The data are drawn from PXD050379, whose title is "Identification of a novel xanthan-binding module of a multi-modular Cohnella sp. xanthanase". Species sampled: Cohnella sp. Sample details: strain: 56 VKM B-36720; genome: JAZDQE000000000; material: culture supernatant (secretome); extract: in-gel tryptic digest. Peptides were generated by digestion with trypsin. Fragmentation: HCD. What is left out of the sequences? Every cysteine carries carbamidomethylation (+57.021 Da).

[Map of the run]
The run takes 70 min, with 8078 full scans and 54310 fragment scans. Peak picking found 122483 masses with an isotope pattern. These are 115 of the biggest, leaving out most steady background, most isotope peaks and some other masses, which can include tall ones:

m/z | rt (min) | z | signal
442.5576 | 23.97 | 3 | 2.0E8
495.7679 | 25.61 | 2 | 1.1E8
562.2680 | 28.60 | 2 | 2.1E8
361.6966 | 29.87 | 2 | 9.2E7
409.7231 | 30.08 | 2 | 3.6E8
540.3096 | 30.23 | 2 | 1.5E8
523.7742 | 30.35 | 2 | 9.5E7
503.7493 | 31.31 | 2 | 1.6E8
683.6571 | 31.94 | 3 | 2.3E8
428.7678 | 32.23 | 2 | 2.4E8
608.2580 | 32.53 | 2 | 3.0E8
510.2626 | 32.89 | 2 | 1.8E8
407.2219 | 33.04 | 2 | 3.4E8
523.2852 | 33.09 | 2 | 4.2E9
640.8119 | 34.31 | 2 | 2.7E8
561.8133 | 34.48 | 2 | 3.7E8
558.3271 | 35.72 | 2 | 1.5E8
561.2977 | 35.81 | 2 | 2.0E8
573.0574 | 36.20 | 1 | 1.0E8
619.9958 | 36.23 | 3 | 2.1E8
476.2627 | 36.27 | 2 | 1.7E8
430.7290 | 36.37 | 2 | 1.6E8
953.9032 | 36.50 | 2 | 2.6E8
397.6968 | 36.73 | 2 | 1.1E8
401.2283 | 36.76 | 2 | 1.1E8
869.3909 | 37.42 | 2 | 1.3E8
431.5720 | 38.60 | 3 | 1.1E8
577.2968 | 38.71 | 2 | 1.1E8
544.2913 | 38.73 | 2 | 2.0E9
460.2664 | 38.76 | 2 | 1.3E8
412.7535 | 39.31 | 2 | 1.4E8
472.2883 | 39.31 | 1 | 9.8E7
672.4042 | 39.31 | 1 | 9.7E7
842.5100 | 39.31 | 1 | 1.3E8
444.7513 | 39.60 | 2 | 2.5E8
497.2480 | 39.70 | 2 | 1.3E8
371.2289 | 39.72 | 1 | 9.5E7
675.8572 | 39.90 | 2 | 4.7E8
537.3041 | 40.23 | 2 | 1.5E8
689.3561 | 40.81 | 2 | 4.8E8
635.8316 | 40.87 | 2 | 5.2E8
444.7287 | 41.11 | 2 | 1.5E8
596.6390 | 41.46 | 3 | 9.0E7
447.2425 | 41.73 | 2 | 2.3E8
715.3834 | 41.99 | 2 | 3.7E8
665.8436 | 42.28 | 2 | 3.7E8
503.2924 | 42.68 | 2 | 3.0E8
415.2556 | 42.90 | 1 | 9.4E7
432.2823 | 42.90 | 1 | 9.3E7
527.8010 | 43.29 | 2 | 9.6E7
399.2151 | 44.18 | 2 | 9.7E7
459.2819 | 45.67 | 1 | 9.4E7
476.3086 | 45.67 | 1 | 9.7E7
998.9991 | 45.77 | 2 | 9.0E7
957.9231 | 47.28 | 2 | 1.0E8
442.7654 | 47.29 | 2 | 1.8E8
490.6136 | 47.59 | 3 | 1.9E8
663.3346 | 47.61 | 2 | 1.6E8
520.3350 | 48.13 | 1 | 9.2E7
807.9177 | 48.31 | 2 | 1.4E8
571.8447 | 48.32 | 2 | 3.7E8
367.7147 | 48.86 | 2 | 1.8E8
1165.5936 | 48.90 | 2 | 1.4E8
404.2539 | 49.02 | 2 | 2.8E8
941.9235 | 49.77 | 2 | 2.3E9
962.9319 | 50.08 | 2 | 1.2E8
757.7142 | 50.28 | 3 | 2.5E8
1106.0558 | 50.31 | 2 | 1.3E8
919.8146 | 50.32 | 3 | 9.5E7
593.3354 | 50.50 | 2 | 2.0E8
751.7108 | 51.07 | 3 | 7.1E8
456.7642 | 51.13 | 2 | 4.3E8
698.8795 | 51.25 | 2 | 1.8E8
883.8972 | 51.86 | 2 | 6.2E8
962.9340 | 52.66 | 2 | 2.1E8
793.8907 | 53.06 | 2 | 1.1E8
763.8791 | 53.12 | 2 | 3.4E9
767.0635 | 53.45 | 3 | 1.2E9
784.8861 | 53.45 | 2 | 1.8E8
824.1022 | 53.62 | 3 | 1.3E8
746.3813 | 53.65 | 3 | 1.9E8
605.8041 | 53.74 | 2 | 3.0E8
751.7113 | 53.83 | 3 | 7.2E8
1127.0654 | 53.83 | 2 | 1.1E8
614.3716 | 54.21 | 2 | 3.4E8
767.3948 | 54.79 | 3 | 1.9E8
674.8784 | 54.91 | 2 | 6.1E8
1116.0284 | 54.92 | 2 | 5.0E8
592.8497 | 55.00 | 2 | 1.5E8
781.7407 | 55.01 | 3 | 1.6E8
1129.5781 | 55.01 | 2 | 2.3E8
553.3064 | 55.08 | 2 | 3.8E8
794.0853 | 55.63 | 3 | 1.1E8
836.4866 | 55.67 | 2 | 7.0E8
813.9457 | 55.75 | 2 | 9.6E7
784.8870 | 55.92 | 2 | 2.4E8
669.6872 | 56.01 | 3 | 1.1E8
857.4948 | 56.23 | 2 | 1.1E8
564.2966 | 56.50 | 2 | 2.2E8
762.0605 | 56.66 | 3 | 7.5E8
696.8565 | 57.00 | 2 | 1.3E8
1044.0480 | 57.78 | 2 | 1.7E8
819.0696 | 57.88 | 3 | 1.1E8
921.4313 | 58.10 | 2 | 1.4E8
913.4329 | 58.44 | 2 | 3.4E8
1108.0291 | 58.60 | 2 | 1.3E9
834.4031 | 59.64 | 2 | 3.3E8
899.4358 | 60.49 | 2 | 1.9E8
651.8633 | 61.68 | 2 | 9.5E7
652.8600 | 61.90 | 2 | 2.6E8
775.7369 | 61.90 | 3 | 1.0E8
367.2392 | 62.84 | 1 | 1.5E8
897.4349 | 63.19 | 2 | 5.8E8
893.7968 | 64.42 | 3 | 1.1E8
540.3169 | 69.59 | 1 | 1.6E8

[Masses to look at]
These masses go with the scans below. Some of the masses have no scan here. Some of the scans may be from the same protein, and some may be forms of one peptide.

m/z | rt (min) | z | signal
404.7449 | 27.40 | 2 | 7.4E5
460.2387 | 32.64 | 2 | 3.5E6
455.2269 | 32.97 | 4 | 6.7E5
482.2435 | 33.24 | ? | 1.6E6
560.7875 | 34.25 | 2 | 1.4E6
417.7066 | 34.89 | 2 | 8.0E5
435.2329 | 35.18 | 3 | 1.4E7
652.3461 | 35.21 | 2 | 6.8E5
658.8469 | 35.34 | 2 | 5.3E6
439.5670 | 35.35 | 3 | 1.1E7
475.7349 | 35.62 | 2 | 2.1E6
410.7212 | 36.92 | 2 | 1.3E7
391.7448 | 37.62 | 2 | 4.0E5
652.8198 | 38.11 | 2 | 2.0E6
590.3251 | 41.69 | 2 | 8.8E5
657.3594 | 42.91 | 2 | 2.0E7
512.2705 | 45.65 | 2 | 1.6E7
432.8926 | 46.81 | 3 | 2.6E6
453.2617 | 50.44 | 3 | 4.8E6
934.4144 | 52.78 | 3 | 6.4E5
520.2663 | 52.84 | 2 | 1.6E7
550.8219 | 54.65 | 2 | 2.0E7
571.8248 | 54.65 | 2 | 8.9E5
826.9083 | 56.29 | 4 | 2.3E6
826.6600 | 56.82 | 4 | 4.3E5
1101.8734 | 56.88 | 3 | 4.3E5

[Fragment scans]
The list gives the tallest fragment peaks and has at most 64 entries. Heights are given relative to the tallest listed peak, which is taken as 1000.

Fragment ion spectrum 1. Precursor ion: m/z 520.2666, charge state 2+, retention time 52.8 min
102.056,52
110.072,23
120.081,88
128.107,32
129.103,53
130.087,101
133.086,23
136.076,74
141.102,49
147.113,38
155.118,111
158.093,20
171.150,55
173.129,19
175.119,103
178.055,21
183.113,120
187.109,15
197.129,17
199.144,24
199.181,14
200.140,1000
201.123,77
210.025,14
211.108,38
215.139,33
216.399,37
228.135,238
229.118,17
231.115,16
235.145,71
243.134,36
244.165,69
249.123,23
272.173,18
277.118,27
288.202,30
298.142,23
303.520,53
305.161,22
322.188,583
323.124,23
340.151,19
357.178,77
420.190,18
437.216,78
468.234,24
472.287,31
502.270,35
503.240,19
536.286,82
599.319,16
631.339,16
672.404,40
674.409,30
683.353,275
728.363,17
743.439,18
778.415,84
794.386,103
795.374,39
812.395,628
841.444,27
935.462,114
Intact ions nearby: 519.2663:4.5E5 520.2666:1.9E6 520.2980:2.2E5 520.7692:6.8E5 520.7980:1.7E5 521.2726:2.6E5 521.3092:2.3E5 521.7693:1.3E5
Peptide matches: {"NIEFVDFR": 0.99}
What each peak is: 175.119: y1, 322.188: y2, 437.216: y3, 536.286: y4, 683.353: y5, 812.395: y6, 228.135: b2, 357.178: b3, 158.093: y1-NH3, 305.161: y2-NH3, 420.190: y3-NH3, 794.386: y6-H2O, 795.374: y6-NH3, 211.108: b2-NH3, 340.151: b3-NH3, 200.140: a2, 215.139: int IE-CO, 243.134: int IE, 249.123: int EF-CO, 277.118: int EF, 102.056: Imm-E, 120.081: Imm-F

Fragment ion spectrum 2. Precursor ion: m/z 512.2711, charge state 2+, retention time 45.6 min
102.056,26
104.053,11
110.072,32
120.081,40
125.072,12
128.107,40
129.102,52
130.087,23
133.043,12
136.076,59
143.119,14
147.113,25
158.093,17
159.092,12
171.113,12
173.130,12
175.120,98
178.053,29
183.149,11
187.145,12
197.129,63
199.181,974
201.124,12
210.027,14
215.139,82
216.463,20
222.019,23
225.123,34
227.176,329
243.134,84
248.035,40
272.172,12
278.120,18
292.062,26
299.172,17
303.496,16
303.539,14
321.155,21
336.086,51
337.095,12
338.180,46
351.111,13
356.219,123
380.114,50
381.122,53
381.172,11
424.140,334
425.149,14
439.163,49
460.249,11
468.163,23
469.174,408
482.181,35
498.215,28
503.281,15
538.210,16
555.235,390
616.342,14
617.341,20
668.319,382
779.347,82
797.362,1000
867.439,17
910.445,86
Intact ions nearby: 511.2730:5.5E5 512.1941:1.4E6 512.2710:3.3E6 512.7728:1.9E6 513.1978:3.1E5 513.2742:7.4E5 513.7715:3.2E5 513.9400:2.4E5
Peptide matches: {"LIEIGCYR": 0.99}
What each peak is: 175.120: y1, 338.180: y2, 498.215: y3, 555.235: y4, 278.120: y4++, 668.319: y5, 797.362: y6, 910.445: y7, 227.176: b2, 356.219: b3, 158.093: y1-NH3, 321.155: y2-NH3, 538.210: y4-NH3, 779.347: y6-H2O, 199.181: a2, 143.119: int IG-CO, 171.113: int IG, 215.139: int IE-CO, 225.123: int IE-H2O, 243.134: int IE, 381.122: int GCY, 102.056: Imm-E, 133.043: Imm-C(cam), 136.076: Imm-Y

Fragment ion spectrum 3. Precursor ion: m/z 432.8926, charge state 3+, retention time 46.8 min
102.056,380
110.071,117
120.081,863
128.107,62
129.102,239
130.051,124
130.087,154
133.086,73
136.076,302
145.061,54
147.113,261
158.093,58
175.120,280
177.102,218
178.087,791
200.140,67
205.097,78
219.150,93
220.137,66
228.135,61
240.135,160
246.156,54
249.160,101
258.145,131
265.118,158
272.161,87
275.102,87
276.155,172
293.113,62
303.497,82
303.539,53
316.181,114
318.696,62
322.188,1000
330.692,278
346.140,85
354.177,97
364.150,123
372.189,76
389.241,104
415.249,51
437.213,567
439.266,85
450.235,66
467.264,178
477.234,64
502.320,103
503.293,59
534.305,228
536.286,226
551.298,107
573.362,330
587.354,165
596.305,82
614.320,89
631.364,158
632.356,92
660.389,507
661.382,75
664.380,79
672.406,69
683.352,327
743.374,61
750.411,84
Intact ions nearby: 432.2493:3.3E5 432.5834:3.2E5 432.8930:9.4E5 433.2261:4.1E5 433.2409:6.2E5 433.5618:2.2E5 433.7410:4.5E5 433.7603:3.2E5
Against scan 1, the neutral mass is about 257.14 Da heavier. Recurring here: scan 1's y1, y2, y3, y4 and y5. Moved by the same mass: that scan's b3 to 614.320 (b5 here).
Peptide matches: {"EKNIEFVDFR": 0.99}
What each peak is: 175.120: y1, 322.188: y2, 437.213: y3, 536.286: y4, 683.352: y5, 258.145: b2, 372.189: b3, 614.320: b5, 158.093: y1-NH3, 240.135: b2-H2O, 354.177: b3-H2O, 178.087: b3-NH3++, 467.264: b4-H2O, 596.305: b5-H2O, 743.374: b6-H2O, 102.056: a1, 200.140: int NI-CO, 228.135: int NI, 120.081: Imm-F

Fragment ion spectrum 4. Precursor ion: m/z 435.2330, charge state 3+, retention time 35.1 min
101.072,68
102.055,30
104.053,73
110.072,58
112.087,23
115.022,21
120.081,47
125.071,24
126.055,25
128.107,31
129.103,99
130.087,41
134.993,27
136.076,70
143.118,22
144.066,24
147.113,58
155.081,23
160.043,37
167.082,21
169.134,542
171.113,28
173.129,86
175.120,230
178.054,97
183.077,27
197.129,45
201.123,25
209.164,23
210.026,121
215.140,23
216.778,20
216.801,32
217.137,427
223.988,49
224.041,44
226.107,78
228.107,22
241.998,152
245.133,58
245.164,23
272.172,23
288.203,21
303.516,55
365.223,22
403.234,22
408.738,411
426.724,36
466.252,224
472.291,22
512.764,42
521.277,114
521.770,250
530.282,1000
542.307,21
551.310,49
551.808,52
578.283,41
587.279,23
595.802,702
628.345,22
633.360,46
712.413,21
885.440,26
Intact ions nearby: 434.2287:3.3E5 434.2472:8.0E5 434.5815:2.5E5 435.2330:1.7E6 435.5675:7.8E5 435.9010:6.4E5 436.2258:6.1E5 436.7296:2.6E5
Peptide matches: {"LMQDSGLRVER": 0.98}
What each peak is: 175.120: y1, 403.234: y3, 365.223: y6++, 408.738: y7++, 466.252: y8++, 530.282: y9++, 595.802: y10++, 245.133: b2, 542.307: y4-NH3, 712.413: y6-NH3, 521.277: y9-H2O++, 521.770: y9-NH3++, 217.137: a2, 143.118: int GL-CO, 171.113: int GL, 101.072: Imm-Q, 102.055: Imm-E, 104.053: Imm-M, 112.087: Imm-R-NH3

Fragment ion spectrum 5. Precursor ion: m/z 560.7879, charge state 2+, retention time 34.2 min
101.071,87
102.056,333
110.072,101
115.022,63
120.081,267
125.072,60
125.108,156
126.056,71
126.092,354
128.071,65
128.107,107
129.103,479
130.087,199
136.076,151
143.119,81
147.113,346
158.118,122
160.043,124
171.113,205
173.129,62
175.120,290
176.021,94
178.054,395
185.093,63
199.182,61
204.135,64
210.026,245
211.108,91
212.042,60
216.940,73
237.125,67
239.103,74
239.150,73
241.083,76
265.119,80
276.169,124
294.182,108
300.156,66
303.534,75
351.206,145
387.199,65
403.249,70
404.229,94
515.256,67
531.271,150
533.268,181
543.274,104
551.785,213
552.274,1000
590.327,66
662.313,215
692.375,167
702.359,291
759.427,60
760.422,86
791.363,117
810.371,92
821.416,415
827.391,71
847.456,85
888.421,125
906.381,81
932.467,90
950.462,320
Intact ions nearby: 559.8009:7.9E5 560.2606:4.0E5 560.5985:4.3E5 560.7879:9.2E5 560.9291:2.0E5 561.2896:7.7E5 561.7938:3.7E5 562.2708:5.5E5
Peptide matches: {"[Acetyl]-KEEGGNLGFK": 0.90}
What each peak is: 147.113: y1, 294.182: y2, 351.206: y3, 692.375: y7, 821.416: y8, 950.462: y9, 171.113: b1, 300.156: b2, 827.391: b8, 129.103: y1-H2O, 130.087: y1-NH3, 276.169: y2-H2O, 810.371: b8-NH3, 143.119: a1, 551.785: parent-H2O++, 552.274: parent-NH3++, 102.056: Imm-E, 120.081: Imm-F

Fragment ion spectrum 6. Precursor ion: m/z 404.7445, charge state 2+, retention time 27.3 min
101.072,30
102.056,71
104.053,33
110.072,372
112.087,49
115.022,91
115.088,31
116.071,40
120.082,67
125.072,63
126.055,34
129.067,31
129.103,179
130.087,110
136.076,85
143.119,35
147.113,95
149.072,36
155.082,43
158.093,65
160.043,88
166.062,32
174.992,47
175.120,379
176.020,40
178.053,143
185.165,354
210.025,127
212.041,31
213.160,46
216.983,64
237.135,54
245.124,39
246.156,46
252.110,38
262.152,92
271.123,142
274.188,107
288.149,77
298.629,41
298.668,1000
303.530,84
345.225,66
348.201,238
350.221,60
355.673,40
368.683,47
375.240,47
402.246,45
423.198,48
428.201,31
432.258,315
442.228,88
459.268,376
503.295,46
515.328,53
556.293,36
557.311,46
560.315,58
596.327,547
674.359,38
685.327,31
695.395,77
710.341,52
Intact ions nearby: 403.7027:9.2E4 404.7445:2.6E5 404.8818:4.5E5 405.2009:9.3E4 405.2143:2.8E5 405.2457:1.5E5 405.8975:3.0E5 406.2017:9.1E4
Peptide matches: {"IVHNVAR": 0.99}
What each peak is: 175.120: y1, 246.156: y2, 345.225: y3, 459.268: y4, 596.327: y5, 298.668: y5++, 695.395: y6, 348.201: y6++, 213.160: b2, 350.221: b3, 158.093: y1-NH3, 185.165: a2, 237.135: int VH, 252.110: int HN, 110.072: Imm-H, 112.087: Imm-R-NH3

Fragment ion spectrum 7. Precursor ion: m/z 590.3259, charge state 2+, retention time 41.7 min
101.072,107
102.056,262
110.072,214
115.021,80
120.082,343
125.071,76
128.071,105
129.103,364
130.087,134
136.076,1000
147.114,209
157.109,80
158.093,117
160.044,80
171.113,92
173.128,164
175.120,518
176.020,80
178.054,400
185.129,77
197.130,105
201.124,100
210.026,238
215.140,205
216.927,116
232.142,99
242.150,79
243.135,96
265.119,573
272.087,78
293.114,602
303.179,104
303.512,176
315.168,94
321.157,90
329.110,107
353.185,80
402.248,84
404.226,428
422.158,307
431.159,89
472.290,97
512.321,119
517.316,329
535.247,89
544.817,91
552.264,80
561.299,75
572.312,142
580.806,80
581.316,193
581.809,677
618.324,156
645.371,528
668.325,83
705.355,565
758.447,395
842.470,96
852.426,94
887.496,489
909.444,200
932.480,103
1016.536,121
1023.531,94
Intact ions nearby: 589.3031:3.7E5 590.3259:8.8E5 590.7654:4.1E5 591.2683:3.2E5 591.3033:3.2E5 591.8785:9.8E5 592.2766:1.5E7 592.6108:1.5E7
Compared with scan 2, this peptide measures about 156.11 Da heavier. Recurring here: that scan's y1 and y5. Moved by the same mass: scan 2's b3 to 512.321 (b4 here).
Peptide matches: {"RLIEIGCYR": 0.55, "something else": 0.45}
What each peak is: 175.120: y1, 668.325: y5, 1023.531: y8, 512.321: b4, 842.470: b7, 157.109: y1-H2O, 158.093: y1-NH3, 321.157: y2-NH3, 581.316: parent-H2O++, 581.809: parent-NH3++, 102.056: Imm-E, 136.076: Imm-Y
Probable co-eluting peptide: YEELQITAGR, 2+, precursor 590.30. Ions: 232.142: y2, 293.114: b2, 303.179: y3, 404.226: y4, 422.158: b3, 645.371: y6, 887.496: y8, 1016.536: y9

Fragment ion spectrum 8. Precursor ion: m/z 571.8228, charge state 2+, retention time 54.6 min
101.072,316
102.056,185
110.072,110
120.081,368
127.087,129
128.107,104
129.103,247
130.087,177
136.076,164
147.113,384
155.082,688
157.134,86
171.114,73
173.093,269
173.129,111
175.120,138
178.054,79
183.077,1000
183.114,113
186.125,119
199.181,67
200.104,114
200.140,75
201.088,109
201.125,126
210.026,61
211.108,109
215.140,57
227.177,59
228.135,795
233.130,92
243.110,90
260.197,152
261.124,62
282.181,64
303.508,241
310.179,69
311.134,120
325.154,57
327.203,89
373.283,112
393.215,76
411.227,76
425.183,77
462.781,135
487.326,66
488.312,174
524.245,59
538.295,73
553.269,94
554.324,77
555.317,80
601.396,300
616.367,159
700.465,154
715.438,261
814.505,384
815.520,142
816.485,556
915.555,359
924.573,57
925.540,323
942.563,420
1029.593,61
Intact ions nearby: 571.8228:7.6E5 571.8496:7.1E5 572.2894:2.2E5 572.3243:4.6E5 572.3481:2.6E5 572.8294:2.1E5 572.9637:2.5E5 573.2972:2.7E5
Peptide matches: {"[Acetyl]-SAQNVLDLIK": 0.90}
What each peak is: 147.113: y1, 260.197: y2, 373.283: y3, 488.312: y4, 601.396: y5, 700.465: y6, 814.505: y7, 942.563: y8, 201.088: b2, 129.103: y1-H2O, 130.087: y1-NH3, 925.540: y8-NH3, 462.781: y8-H2O++, 183.077: b2-H2O, 311.134: b3-H2O, 425.183: b4-H2O, 524.245: b5-H2O, 102.056: a1, 173.093: a2, 101.072: Imm-Q
Probable co-eluting peptide: LNVTVEQVIK, 2+, precursor 571.84. Ions: 228.135: b2, 327.203: b3, 487.326: y4, 616.367: y5, 715.438: y6, 816.485: y7, 915.555: y8, 1029.593: y9

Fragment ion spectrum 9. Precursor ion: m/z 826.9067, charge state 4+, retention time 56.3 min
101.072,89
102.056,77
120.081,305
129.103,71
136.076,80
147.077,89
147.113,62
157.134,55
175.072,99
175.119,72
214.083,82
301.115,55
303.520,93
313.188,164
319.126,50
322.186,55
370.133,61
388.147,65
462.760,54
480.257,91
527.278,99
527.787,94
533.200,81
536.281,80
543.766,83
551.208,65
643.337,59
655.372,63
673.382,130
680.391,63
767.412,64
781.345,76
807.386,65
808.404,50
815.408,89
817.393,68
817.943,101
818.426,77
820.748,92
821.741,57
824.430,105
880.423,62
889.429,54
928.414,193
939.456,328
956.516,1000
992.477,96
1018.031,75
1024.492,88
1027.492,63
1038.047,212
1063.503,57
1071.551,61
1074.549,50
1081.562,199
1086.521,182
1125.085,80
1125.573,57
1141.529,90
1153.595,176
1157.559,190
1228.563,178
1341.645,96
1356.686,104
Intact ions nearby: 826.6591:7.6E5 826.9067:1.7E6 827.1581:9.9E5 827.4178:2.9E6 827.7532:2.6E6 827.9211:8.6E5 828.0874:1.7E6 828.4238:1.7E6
Peptide matches: {"AHHITLPATEVDEDTFVNGVAFDGSSITGFR selected as M+1": 0.80, "AHHITLPATEVDEDTFVN[Deamidated]GVAFDGSSITGFR": 0.05}
Deamidation and a 13C precursor both add about 1 Da.
What each peak is, assuming the first: 175.119: y1, 322.186: y2, 480.257: y4, 767.412: y7, 824.430: y8, 939.456: y9, 1086.521: y10, 543.766: y10++, 1157.559: y11, 673.382: b6, 1071.551: b10, 536.281: b10++, 643.337: b12++, 889.429: b16++, 1024.492: b19++, 807.386: y8-NH3, 655.372: b6-H2O, 462.760: b9-H2O++, 527.278: b10-H2O++, 880.423: b16-H2O++, 102.056: Imm-E, 120.081: Imm-F

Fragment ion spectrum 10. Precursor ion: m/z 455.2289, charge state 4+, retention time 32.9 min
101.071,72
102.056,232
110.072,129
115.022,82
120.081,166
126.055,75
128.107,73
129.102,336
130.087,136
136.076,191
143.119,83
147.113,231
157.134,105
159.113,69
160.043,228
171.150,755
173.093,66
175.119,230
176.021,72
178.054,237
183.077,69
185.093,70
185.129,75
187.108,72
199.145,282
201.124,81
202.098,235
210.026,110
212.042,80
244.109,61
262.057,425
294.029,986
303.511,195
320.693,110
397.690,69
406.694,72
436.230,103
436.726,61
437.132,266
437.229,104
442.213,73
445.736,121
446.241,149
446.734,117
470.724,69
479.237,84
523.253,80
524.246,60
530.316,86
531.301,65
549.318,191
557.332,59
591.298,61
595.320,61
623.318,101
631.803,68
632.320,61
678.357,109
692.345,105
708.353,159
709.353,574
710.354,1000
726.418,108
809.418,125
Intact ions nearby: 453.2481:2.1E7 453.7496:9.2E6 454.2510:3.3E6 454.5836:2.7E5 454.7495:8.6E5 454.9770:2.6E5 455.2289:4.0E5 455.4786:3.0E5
Peptide matches: {"HHHEVATAGQAEINFR selected as M+1": 0.90}
What each peak is: 175.119: y1, 436.230: y3, 549.318: y4, 678.357: y5, 406.694: b7++, 442.213: b8++, 470.724: b9++, 531.301: y4-H2O, 397.690: b7-H2O++, 101.071: Imm-Q, 102.056: Imm-E, 110.072: Imm-H, 120.081: Imm-F

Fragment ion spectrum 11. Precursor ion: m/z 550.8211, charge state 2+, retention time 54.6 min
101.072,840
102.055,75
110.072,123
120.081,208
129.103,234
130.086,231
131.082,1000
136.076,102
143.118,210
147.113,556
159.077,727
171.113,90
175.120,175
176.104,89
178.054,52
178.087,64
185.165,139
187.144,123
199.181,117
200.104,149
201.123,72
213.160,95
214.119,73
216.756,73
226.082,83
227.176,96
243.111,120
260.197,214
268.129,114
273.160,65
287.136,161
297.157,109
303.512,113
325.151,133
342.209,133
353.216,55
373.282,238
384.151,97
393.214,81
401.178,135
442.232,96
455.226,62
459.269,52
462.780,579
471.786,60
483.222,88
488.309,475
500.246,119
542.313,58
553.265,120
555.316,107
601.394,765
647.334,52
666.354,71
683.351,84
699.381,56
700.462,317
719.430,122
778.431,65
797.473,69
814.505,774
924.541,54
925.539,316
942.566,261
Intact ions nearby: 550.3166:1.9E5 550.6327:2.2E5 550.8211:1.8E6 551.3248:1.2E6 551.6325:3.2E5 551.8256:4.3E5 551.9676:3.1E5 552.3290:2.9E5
Compared with scan 8, the neutral mass is about 42.00 Da lighter. Shared peaks include that scan's y1, y2, y3, y4, y5, y6, y7 and y8.
Peptide matches: {"SAQNVLDLIK": 0.99}
What each peak is: 147.113: y1, 260.197: y2, 373.282: y3, 488.309: y4, 601.394: y5, 700.462: y6, 814.505: y7, 942.566: y8, 471.786: y8++, 159.077: b2, 287.136: b3, 401.178: b4, 500.246: b5, 129.103: y1-H2O, 130.086: y1-NH3, 797.473: y7-NH3, 925.539: y8-NH3, 462.780: y8-H2O++, 384.151: b4-NH3, 483.222: b5-NH3, 131.082: a2, 542.313: parent-NH3++, 185.165: int VL-CO, 199.181: int LI-CO, 200.104: int AQ, 213.160: int VL, 214.119: int NV, 227.176: int LI, 243.111: int QN, 442.232: int NVLD, 101.072: Imm-Q

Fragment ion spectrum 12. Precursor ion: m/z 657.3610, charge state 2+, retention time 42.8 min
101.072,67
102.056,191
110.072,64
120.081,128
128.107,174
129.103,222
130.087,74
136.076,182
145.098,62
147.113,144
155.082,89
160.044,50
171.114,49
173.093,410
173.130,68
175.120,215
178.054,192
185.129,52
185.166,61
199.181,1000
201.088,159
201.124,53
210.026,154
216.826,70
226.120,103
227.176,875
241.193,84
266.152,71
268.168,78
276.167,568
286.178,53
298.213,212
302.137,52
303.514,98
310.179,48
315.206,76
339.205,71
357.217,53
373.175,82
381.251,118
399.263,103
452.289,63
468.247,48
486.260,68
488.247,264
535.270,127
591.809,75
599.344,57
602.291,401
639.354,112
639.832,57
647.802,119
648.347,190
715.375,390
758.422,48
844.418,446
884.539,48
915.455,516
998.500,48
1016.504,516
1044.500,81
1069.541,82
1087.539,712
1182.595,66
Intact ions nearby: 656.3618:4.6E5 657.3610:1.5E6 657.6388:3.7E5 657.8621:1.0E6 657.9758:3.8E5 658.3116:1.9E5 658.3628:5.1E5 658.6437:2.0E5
Peptide matches: {"LLATAEINPDTR": 0.99}
What each peak is: 175.120: y1, 276.167: y2, 488.247: y4, 602.291: y5, 715.375: y6, 844.418: y7, 915.455: y8, 1016.504: y9, 1087.539: y10, 227.176: b2, 298.213: b3, 399.263: b4, 599.344: b6, 998.500: y9-H2O, 535.270: y10-H2O++, 591.809: y11-H2O++, 381.251: b4-H2O, 452.289: b5-H2O, 199.181: a2, 648.347: parent-H2O++, 145.098: int AT-CO, 155.082: int AT-H2O, 173.093: int AT, 185.129: int LA, 201.088: int AE, 268.168: int LAT-H2O, 286.178: int LAT, 302.137: int TAE, 357.217: int LATA, 373.175: int ATAE, 102.056: Imm-E

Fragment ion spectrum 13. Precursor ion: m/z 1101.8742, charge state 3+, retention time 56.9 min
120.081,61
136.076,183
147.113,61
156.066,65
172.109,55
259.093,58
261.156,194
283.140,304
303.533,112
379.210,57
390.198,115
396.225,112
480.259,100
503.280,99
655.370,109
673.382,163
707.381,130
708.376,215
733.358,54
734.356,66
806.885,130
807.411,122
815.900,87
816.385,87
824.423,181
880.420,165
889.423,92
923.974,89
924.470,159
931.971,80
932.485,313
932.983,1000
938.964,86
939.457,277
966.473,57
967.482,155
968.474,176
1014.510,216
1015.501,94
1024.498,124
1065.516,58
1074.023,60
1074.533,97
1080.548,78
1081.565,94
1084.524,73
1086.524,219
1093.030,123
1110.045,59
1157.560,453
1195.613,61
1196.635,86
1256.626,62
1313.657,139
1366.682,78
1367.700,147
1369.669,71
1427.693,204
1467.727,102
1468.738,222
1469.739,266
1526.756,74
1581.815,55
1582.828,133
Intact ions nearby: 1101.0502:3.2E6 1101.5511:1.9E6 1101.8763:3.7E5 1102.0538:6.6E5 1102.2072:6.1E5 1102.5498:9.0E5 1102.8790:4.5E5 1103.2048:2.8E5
Peptide matches: {"AHHITLPATEVDEDTFVNGVAFDGSSITGFR": 0.90}
What each peak is: 379.210: y3, 480.259: y4, 824.423: y8, 939.457: y9, 1086.524: y10, 1157.560: y11, 1256.626: y12, 1313.657: y13, 1427.693: y14, 1526.756: y15, 673.382: b6, 815.900: b15++, 889.423: b16++, 938.964: b17++, 1024.498: b19++, 1074.023: b20++, 807.411: y8-NH3, 655.370: b6-H2O, 806.885: b15-H2O++, 880.420: b16-H2O++, 1015.501: b19-H2O++, 1065.516: b20-NH3++, 120.081: Imm-F, 1074.533: b20++ M+1

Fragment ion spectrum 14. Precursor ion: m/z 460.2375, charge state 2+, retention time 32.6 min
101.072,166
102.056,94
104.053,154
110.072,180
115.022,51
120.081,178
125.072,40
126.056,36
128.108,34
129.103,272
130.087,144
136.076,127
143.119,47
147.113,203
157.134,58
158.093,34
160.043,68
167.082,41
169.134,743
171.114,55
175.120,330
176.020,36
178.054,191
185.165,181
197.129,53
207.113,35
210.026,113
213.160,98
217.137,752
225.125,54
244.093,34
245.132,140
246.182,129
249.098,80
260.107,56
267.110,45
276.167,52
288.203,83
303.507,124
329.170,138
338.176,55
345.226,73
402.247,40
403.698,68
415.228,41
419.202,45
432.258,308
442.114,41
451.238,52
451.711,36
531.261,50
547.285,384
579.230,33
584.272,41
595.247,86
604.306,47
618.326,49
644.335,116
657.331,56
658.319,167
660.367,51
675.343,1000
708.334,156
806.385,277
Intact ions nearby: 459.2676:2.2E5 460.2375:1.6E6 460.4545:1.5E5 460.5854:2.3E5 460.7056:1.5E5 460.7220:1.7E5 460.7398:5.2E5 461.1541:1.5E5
Compared with scan 4, this peptide measures about 384.22 Da lighter. The peaks in common include that scan's b2 and y1. Shifted by that mass, divided by the ion's charge: scan 4's y9++ to 338.176 (y6++ here), y10++ to 403.698 (y7++ here).
Peptide matches: {"LMQDSGLR": 0.99}
What each peak is: 175.120: y1, 288.203: y2, 345.226: y3, 432.258: y4, 547.285: y5, 675.343: y6, 338.176: y6++, 806.385: y7, 403.698: y7++, 245.132: b2, 158.093: y1-NH3, 415.228: y4-NH3, 657.331: y6-H2O, 658.319: y6-NH3, 329.170: y6-H2O++, 217.137: a2, 451.238: parent-H2O++, 143.119: int GL-CO, 171.114: int GL, 244.093: int QD, 260.107: int MQ, 101.072: Imm-Q, 104.053: Imm-M

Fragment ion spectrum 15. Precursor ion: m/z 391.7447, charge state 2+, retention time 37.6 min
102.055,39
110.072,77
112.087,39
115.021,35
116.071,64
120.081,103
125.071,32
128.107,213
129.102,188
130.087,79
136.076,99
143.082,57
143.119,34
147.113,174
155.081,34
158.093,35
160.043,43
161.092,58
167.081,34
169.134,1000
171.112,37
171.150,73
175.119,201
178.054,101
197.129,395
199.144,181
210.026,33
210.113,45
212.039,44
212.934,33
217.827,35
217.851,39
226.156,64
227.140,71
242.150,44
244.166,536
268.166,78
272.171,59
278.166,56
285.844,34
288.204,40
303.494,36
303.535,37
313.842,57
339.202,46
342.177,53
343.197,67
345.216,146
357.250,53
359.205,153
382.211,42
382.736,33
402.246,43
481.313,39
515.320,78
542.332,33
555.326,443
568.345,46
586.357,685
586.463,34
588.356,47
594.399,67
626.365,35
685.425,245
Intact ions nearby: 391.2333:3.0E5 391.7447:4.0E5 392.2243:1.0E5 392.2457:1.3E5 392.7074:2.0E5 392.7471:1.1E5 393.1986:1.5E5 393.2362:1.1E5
Peptide matches: {"PVAAVTPK": 0.99}
What each peak is: 147.113: y1, 244.166: y2, 345.216: y3, 515.320: y5, 586.357: y6, 685.425: y7, 197.129: b2, 268.166: b3, 339.202: b4, 129.102: y1-H2O, 130.087: y1-NH3, 226.156: y2-H2O, 227.140: y2-NH3, 568.345: y6-H2O, 169.134: a2, 382.736: parent-H2O++, 143.082: int AA, 143.119: int VA-CO, 171.112: int VA, 242.150: int VAA, 343.197: int AAVT

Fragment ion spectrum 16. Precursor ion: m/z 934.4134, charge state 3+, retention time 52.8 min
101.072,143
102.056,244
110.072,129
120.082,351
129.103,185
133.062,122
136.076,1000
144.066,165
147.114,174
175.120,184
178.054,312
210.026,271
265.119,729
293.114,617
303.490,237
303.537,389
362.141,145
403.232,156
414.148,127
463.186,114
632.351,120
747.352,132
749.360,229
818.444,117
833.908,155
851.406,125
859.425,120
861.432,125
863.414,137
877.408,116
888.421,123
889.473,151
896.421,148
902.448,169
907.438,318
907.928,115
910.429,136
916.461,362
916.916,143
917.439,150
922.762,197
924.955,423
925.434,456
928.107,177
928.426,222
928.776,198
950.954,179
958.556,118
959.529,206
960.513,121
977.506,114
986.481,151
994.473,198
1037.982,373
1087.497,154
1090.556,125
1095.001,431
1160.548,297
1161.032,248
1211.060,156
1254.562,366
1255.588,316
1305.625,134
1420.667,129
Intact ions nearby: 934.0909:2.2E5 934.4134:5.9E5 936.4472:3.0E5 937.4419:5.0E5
Peptide matches: {"YESTMNSSSFFVDSEEAAWNTNRK selected as M+1": 0.99}
What each peak is: 147.114: y1, 632.351: y5, 818.444: y6, 889.473: y7, 960.513: y8, 1305.625: y11, 1420.667: y12, 833.908: y14++, 907.438: y15++, 950.954: y16++, 994.473: y17++, 1037.982: y18++, 1095.001: y19++, 1160.548: y20++, 1211.060: y21++, 1254.562: y22++, 293.114: b2, 129.103: y1-H2O, 362.141: b3-H2O, 463.186: b4-H2O, 265.119: a2, 928.426: parent-NH3+++, 102.056: Imm-E, 120.082: Imm-F, 136.076: Imm-Y

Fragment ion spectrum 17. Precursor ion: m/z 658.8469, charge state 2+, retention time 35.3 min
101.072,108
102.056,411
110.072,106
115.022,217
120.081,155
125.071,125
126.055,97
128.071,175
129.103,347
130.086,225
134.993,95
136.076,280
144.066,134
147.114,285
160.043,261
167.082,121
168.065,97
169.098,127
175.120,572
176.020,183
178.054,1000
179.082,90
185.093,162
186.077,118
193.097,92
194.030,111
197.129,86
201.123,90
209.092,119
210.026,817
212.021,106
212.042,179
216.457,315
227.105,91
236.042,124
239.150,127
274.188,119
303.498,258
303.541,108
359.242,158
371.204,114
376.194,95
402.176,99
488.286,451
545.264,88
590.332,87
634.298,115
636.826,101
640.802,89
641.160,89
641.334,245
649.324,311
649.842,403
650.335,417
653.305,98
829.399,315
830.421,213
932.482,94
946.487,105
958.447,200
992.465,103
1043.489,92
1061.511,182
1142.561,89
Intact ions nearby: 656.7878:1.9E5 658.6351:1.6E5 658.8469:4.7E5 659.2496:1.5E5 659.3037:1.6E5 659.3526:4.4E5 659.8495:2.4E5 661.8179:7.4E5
Peptide matches: {"VRDLTEDELAR": 0.98}
What each peak is: 175.120: y1, 359.242: y3, 488.286: y4, 946.487: y8, 1061.511: y9, 371.204: b3, 829.399: b7, 958.447: b8, 1142.561: b10, 1043.489: y9-H2O, 239.150: b2-NH3, 649.842: parent-H2O++, 650.335: parent-NH3++, 102.056: Imm-E

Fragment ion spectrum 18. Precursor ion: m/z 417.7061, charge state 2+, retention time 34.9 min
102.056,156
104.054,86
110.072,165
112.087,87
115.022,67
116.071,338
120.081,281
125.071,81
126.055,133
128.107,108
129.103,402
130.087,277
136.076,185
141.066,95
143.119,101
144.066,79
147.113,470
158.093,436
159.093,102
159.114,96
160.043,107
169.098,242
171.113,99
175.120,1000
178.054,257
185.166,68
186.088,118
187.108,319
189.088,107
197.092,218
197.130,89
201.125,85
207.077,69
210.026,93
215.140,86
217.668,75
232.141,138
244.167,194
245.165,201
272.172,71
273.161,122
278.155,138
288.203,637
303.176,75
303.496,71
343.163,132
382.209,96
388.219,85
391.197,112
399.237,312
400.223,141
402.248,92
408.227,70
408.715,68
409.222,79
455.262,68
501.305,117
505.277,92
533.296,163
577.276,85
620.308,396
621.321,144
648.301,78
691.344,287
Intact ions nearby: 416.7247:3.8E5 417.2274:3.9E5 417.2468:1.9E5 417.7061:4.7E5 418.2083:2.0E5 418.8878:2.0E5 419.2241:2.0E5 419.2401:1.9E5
Peptide matches: {"[Acetyl]-TADNLMK": 0.90}
What each peak is: 147.113: y1, 278.155: y2, 505.277: y4, 620.308: y5, 691.344: y6, 144.066: b1, 129.103: y1-H2O, 130.087: y1-NH3, 197.092: b2-H2O, 116.071: a1, 187.108: a2, 343.163: int DNL, 104.054: Imm-M

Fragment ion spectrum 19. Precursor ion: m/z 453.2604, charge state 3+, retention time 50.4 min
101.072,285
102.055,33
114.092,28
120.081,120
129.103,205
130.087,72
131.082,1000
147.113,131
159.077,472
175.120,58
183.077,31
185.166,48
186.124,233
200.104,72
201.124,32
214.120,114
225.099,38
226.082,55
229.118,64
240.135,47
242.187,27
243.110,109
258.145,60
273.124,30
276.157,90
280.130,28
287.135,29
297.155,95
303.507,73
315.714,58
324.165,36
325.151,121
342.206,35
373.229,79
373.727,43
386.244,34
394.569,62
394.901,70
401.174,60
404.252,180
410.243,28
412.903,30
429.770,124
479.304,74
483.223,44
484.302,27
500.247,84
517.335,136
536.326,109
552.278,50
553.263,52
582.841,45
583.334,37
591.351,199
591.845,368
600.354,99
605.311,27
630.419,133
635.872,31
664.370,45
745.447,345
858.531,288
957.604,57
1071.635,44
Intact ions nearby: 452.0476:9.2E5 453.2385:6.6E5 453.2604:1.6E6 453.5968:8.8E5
Against scan 11, the neutral mass is about 257.13 Da heavier. Shared peaks include scan 11's b2, b3, b4, b5 and y1. Shifted by that mass: scan 11's y2 to 517.335 (y4 here), y3 to 630.419 (y5 here), y4 to 745.447 (y6 here), y5 to 858.531 (y7 here), y6 to 957.604 (y8 here).
Peptide matches: {"SAQNVLDLIKEK": 0.99}
What each peak is: 147.113: y1, 276.157: y2, 404.252: y3, 517.335: y4, 630.419: y5, 315.714: y5++, 745.447: y6, 373.229: y6++, 858.531: y7, 429.770: y7++, 957.604: y8, 479.304: y8++, 1071.635: y9, 536.326: y9++, 600.354: y10++, 635.872: y11++, 159.077: b2, 287.135: b3, 401.174: b4, 500.247: b5, 129.103: y1-H2O, 130.087: y1-NH3, 258.145: y2-H2O, 386.244: y3-H2O, 591.351: y10-H2O++, 591.845: y10-NH3++, 483.223: b5-NH3, 131.082: a2, 186.124: int NV-CO, 200.104: int AQ, 201.124: int LD-CO, 214.120: int NV, 229.118: int LD, 242.187: int IK, 243.110: int QN, 342.206: int LDL, 101.072: Imm-Q, 102.055: Imm-E

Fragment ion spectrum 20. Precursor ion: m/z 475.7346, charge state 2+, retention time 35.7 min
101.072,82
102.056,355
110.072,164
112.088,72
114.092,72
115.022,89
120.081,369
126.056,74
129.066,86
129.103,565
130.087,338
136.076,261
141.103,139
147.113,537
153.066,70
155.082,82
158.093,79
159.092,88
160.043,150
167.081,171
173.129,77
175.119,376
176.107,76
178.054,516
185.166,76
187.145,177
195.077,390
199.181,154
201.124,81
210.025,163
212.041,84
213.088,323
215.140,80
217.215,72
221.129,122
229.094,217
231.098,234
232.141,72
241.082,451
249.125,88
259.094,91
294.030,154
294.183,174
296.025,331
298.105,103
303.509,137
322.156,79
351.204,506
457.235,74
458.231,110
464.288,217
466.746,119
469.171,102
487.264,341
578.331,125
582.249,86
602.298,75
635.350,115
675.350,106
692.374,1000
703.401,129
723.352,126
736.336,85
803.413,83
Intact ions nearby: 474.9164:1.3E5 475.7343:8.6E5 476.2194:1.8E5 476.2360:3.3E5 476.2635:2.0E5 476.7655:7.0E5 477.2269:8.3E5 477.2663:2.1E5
Relative to scan 5, the neutral mass is about 170.11 Da lighter. Shared peaks include scan 5's y1, y2, y3 and y7.
Peptide matches: {"EEGGNLGFK": 0.99}
What each peak is: 147.113: y1, 294.183: y2, 351.204: y3, 464.288: y4, 578.331: y5, 635.350: y6, 692.374: y7, 259.094: b2, 129.103: y1-H2O, 130.087: y1-NH3, 675.350: y7-NH3, 803.413: y8-H2O, 241.082: b2-H2O, 298.105: b3-H2O, 469.171: b5-H2O, 582.249: b6-H2O, 102.056: a1, 231.098: a2, 229.094: int GGN, 120.081: Imm-F

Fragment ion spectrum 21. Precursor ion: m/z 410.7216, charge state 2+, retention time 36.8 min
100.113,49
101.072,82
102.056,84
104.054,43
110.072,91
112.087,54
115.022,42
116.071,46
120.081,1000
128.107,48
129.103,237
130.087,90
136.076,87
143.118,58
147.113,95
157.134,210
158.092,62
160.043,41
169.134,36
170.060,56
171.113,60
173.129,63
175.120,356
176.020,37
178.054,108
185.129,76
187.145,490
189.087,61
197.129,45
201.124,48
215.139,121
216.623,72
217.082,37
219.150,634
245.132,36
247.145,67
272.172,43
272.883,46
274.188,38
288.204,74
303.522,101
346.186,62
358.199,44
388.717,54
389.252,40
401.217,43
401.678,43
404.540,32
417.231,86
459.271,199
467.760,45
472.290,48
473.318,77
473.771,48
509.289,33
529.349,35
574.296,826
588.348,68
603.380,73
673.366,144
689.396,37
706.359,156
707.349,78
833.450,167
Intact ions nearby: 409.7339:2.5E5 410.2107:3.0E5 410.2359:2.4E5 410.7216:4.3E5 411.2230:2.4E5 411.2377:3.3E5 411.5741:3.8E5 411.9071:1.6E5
Peptide matches: {"FVDLNGR": 0.95}
What each peak is: 175.120: y1, 346.186: y3, 459.271: y4, 574.296: y5, 673.366: y6, 247.145: b2, 158.092: y1-NH3, 219.150: a2, 112.087: Imm-R-NH3, 120.081: Imm-F

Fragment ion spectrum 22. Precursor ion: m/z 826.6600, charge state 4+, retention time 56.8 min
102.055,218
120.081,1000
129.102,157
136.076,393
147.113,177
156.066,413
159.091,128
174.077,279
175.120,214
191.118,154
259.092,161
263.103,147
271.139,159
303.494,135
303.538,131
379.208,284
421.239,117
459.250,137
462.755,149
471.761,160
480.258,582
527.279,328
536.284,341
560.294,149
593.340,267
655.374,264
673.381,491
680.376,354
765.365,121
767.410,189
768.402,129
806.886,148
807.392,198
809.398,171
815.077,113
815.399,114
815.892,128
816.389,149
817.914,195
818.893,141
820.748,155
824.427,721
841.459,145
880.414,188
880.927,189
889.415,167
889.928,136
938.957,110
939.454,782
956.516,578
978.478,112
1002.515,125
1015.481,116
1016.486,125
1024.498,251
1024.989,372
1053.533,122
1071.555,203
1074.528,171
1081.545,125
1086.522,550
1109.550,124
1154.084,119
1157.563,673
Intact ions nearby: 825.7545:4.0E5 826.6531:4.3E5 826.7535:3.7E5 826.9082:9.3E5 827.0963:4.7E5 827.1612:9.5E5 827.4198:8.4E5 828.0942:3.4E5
The same neutral mass as scan 13, at another charge and at about the same time. Shared peaks include that scan's b17++, b19++, y3, y4, y8, y9, y10 and y11.
Peptide matches: {"AHHITLPATEVDEDTFVNGVAFDGSSITGFR": 0.99}
What each peak is: 175.120: y1, 379.208: y3, 480.258: y4, 593.340: y5, 680.376: y6, 767.410: y7, 824.427: y8, 939.454: y9, 1086.522: y10, 1157.563: y11, 459.250: b4, 560.294: b5, 673.381: b6, 841.459: b8, 421.239: b8++, 471.761: b9++, 1071.555: b10, 536.284: b10++, 765.365: b14++, 815.892: b15++, 889.415: b16++, 938.957: b17++, 1024.498: b19++, 1109.550: b21++, 807.392: y8-NH3, 655.374: b6-H2O, 462.755: b9-H2O++, 1053.533: b10-H2O, 527.279: b10-H2O++, 806.886: b15-H2O++, 880.414: b16-H2O++, 1015.481: b19-H2O++, 263.103: int FD, 271.139: int VNG, 102.055: Imm-E, 120.081: Imm-F, 816.389: b15++ M+1

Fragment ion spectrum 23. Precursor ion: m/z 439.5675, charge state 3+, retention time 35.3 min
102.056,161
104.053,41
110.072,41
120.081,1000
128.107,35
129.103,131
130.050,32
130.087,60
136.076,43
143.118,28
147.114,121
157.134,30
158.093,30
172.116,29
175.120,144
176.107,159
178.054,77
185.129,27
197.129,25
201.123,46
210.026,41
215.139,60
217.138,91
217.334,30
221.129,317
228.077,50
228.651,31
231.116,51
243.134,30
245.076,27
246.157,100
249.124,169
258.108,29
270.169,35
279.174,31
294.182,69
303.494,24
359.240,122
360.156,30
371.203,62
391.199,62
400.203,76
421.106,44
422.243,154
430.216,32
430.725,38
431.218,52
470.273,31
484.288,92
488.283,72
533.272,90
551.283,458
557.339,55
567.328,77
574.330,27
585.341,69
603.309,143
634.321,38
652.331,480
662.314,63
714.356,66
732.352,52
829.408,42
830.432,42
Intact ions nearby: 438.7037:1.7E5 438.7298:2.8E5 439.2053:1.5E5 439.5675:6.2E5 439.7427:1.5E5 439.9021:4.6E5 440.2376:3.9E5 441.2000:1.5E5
Same neutral mass as scan 17, in a different charge state and at about the same time. Shared peaks include scan 17's b3, b7, y1, y3 and y4.
Peptide matches: {"VRDLTEDELAR": 0.99}
What each peak is: 175.120: y1, 246.157: y2, 359.240: y3, 488.283: y4, 603.309: y5, 732.352: y6, 371.203: b3, 484.288: b4, 585.341: b5, 829.408: b7, 158.093: y1-NH3, 470.273: y4-H2O, 567.328: b5-H2O, 557.339: a5, 102.056: Imm-E

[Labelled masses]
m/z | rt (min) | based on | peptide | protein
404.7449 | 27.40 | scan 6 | IVHNVAR | glnA
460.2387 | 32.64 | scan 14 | LMQDSGLR | glnA
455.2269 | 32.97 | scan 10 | HHHEVATAGQAEINFR selected as M+1 | glnA
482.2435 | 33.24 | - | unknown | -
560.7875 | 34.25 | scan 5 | [Acetyl]-KEEGGNLGFK | a variant or close relative of glnA
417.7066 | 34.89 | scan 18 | [Acetyl]-TADNLMK | glnA
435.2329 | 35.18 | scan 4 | LMQDSGLRVER | glnA
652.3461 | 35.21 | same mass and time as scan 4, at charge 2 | LMQDSGLRVER | glnA
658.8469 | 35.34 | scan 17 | VRDLTEDELAR | rpsM
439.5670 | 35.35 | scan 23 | VRDLTEDELAR | rpsM
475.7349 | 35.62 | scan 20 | EEGGNLGFK | a variant or close relative of glnA
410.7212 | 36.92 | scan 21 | FVDLNGR | glnA
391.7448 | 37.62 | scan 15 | PVAAVTPK | glnA
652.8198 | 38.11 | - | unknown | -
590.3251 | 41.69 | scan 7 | RLIEIGCYR (uncertain) | rpsM, if the peptide is right
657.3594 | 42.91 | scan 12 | LLATAEINPDTR | rpsM
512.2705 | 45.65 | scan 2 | LIEIGCYR | rpsM
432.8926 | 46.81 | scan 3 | EKNIEFVDFR | glnA
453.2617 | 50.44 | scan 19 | SAQNVLDLIKEK | glnA
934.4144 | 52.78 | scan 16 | YESTMNSSSFFVDSEEAAWNTNRK selected as M+1 | glnA
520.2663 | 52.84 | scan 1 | NIEFVDFR | glnA
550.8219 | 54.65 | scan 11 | SAQNVLDLIK | glnA
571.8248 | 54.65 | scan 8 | [Acetyl]-SAQNVLDLIK | glnA
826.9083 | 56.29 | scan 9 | AHHITLPATEVDEDTFVNGVAFDGSSITGFR selected as M+1 (uncertain) | glnA
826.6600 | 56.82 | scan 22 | AHHITLPATEVDEDTFVNGVAFDGSSITGFR | glnA
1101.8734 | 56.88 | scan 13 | AHHITLPATEVDEDTFVNGVAFDGSSITGFR | glnA

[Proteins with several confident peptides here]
- Scans 1, 3, 4, 5, 6, 8, 9, 10, 11, 13, 14, 15, 16, 18, 19, 20, 21 and 22: 15 peptides of Glutamine synthetase (glnA, A0ABT6TCY0, Cohnella hashimotonis) or of its close relatives.
- Scans 2, 12, 17 and 23: 3 peptides of Small ribosomal subunit protein uS13 (rpsM, A0ABT6T9C0, Cohnella hashimotonis). These scans cover residues 33-55 and 81-88 of its 122 residues. Scan 7 may belong here too.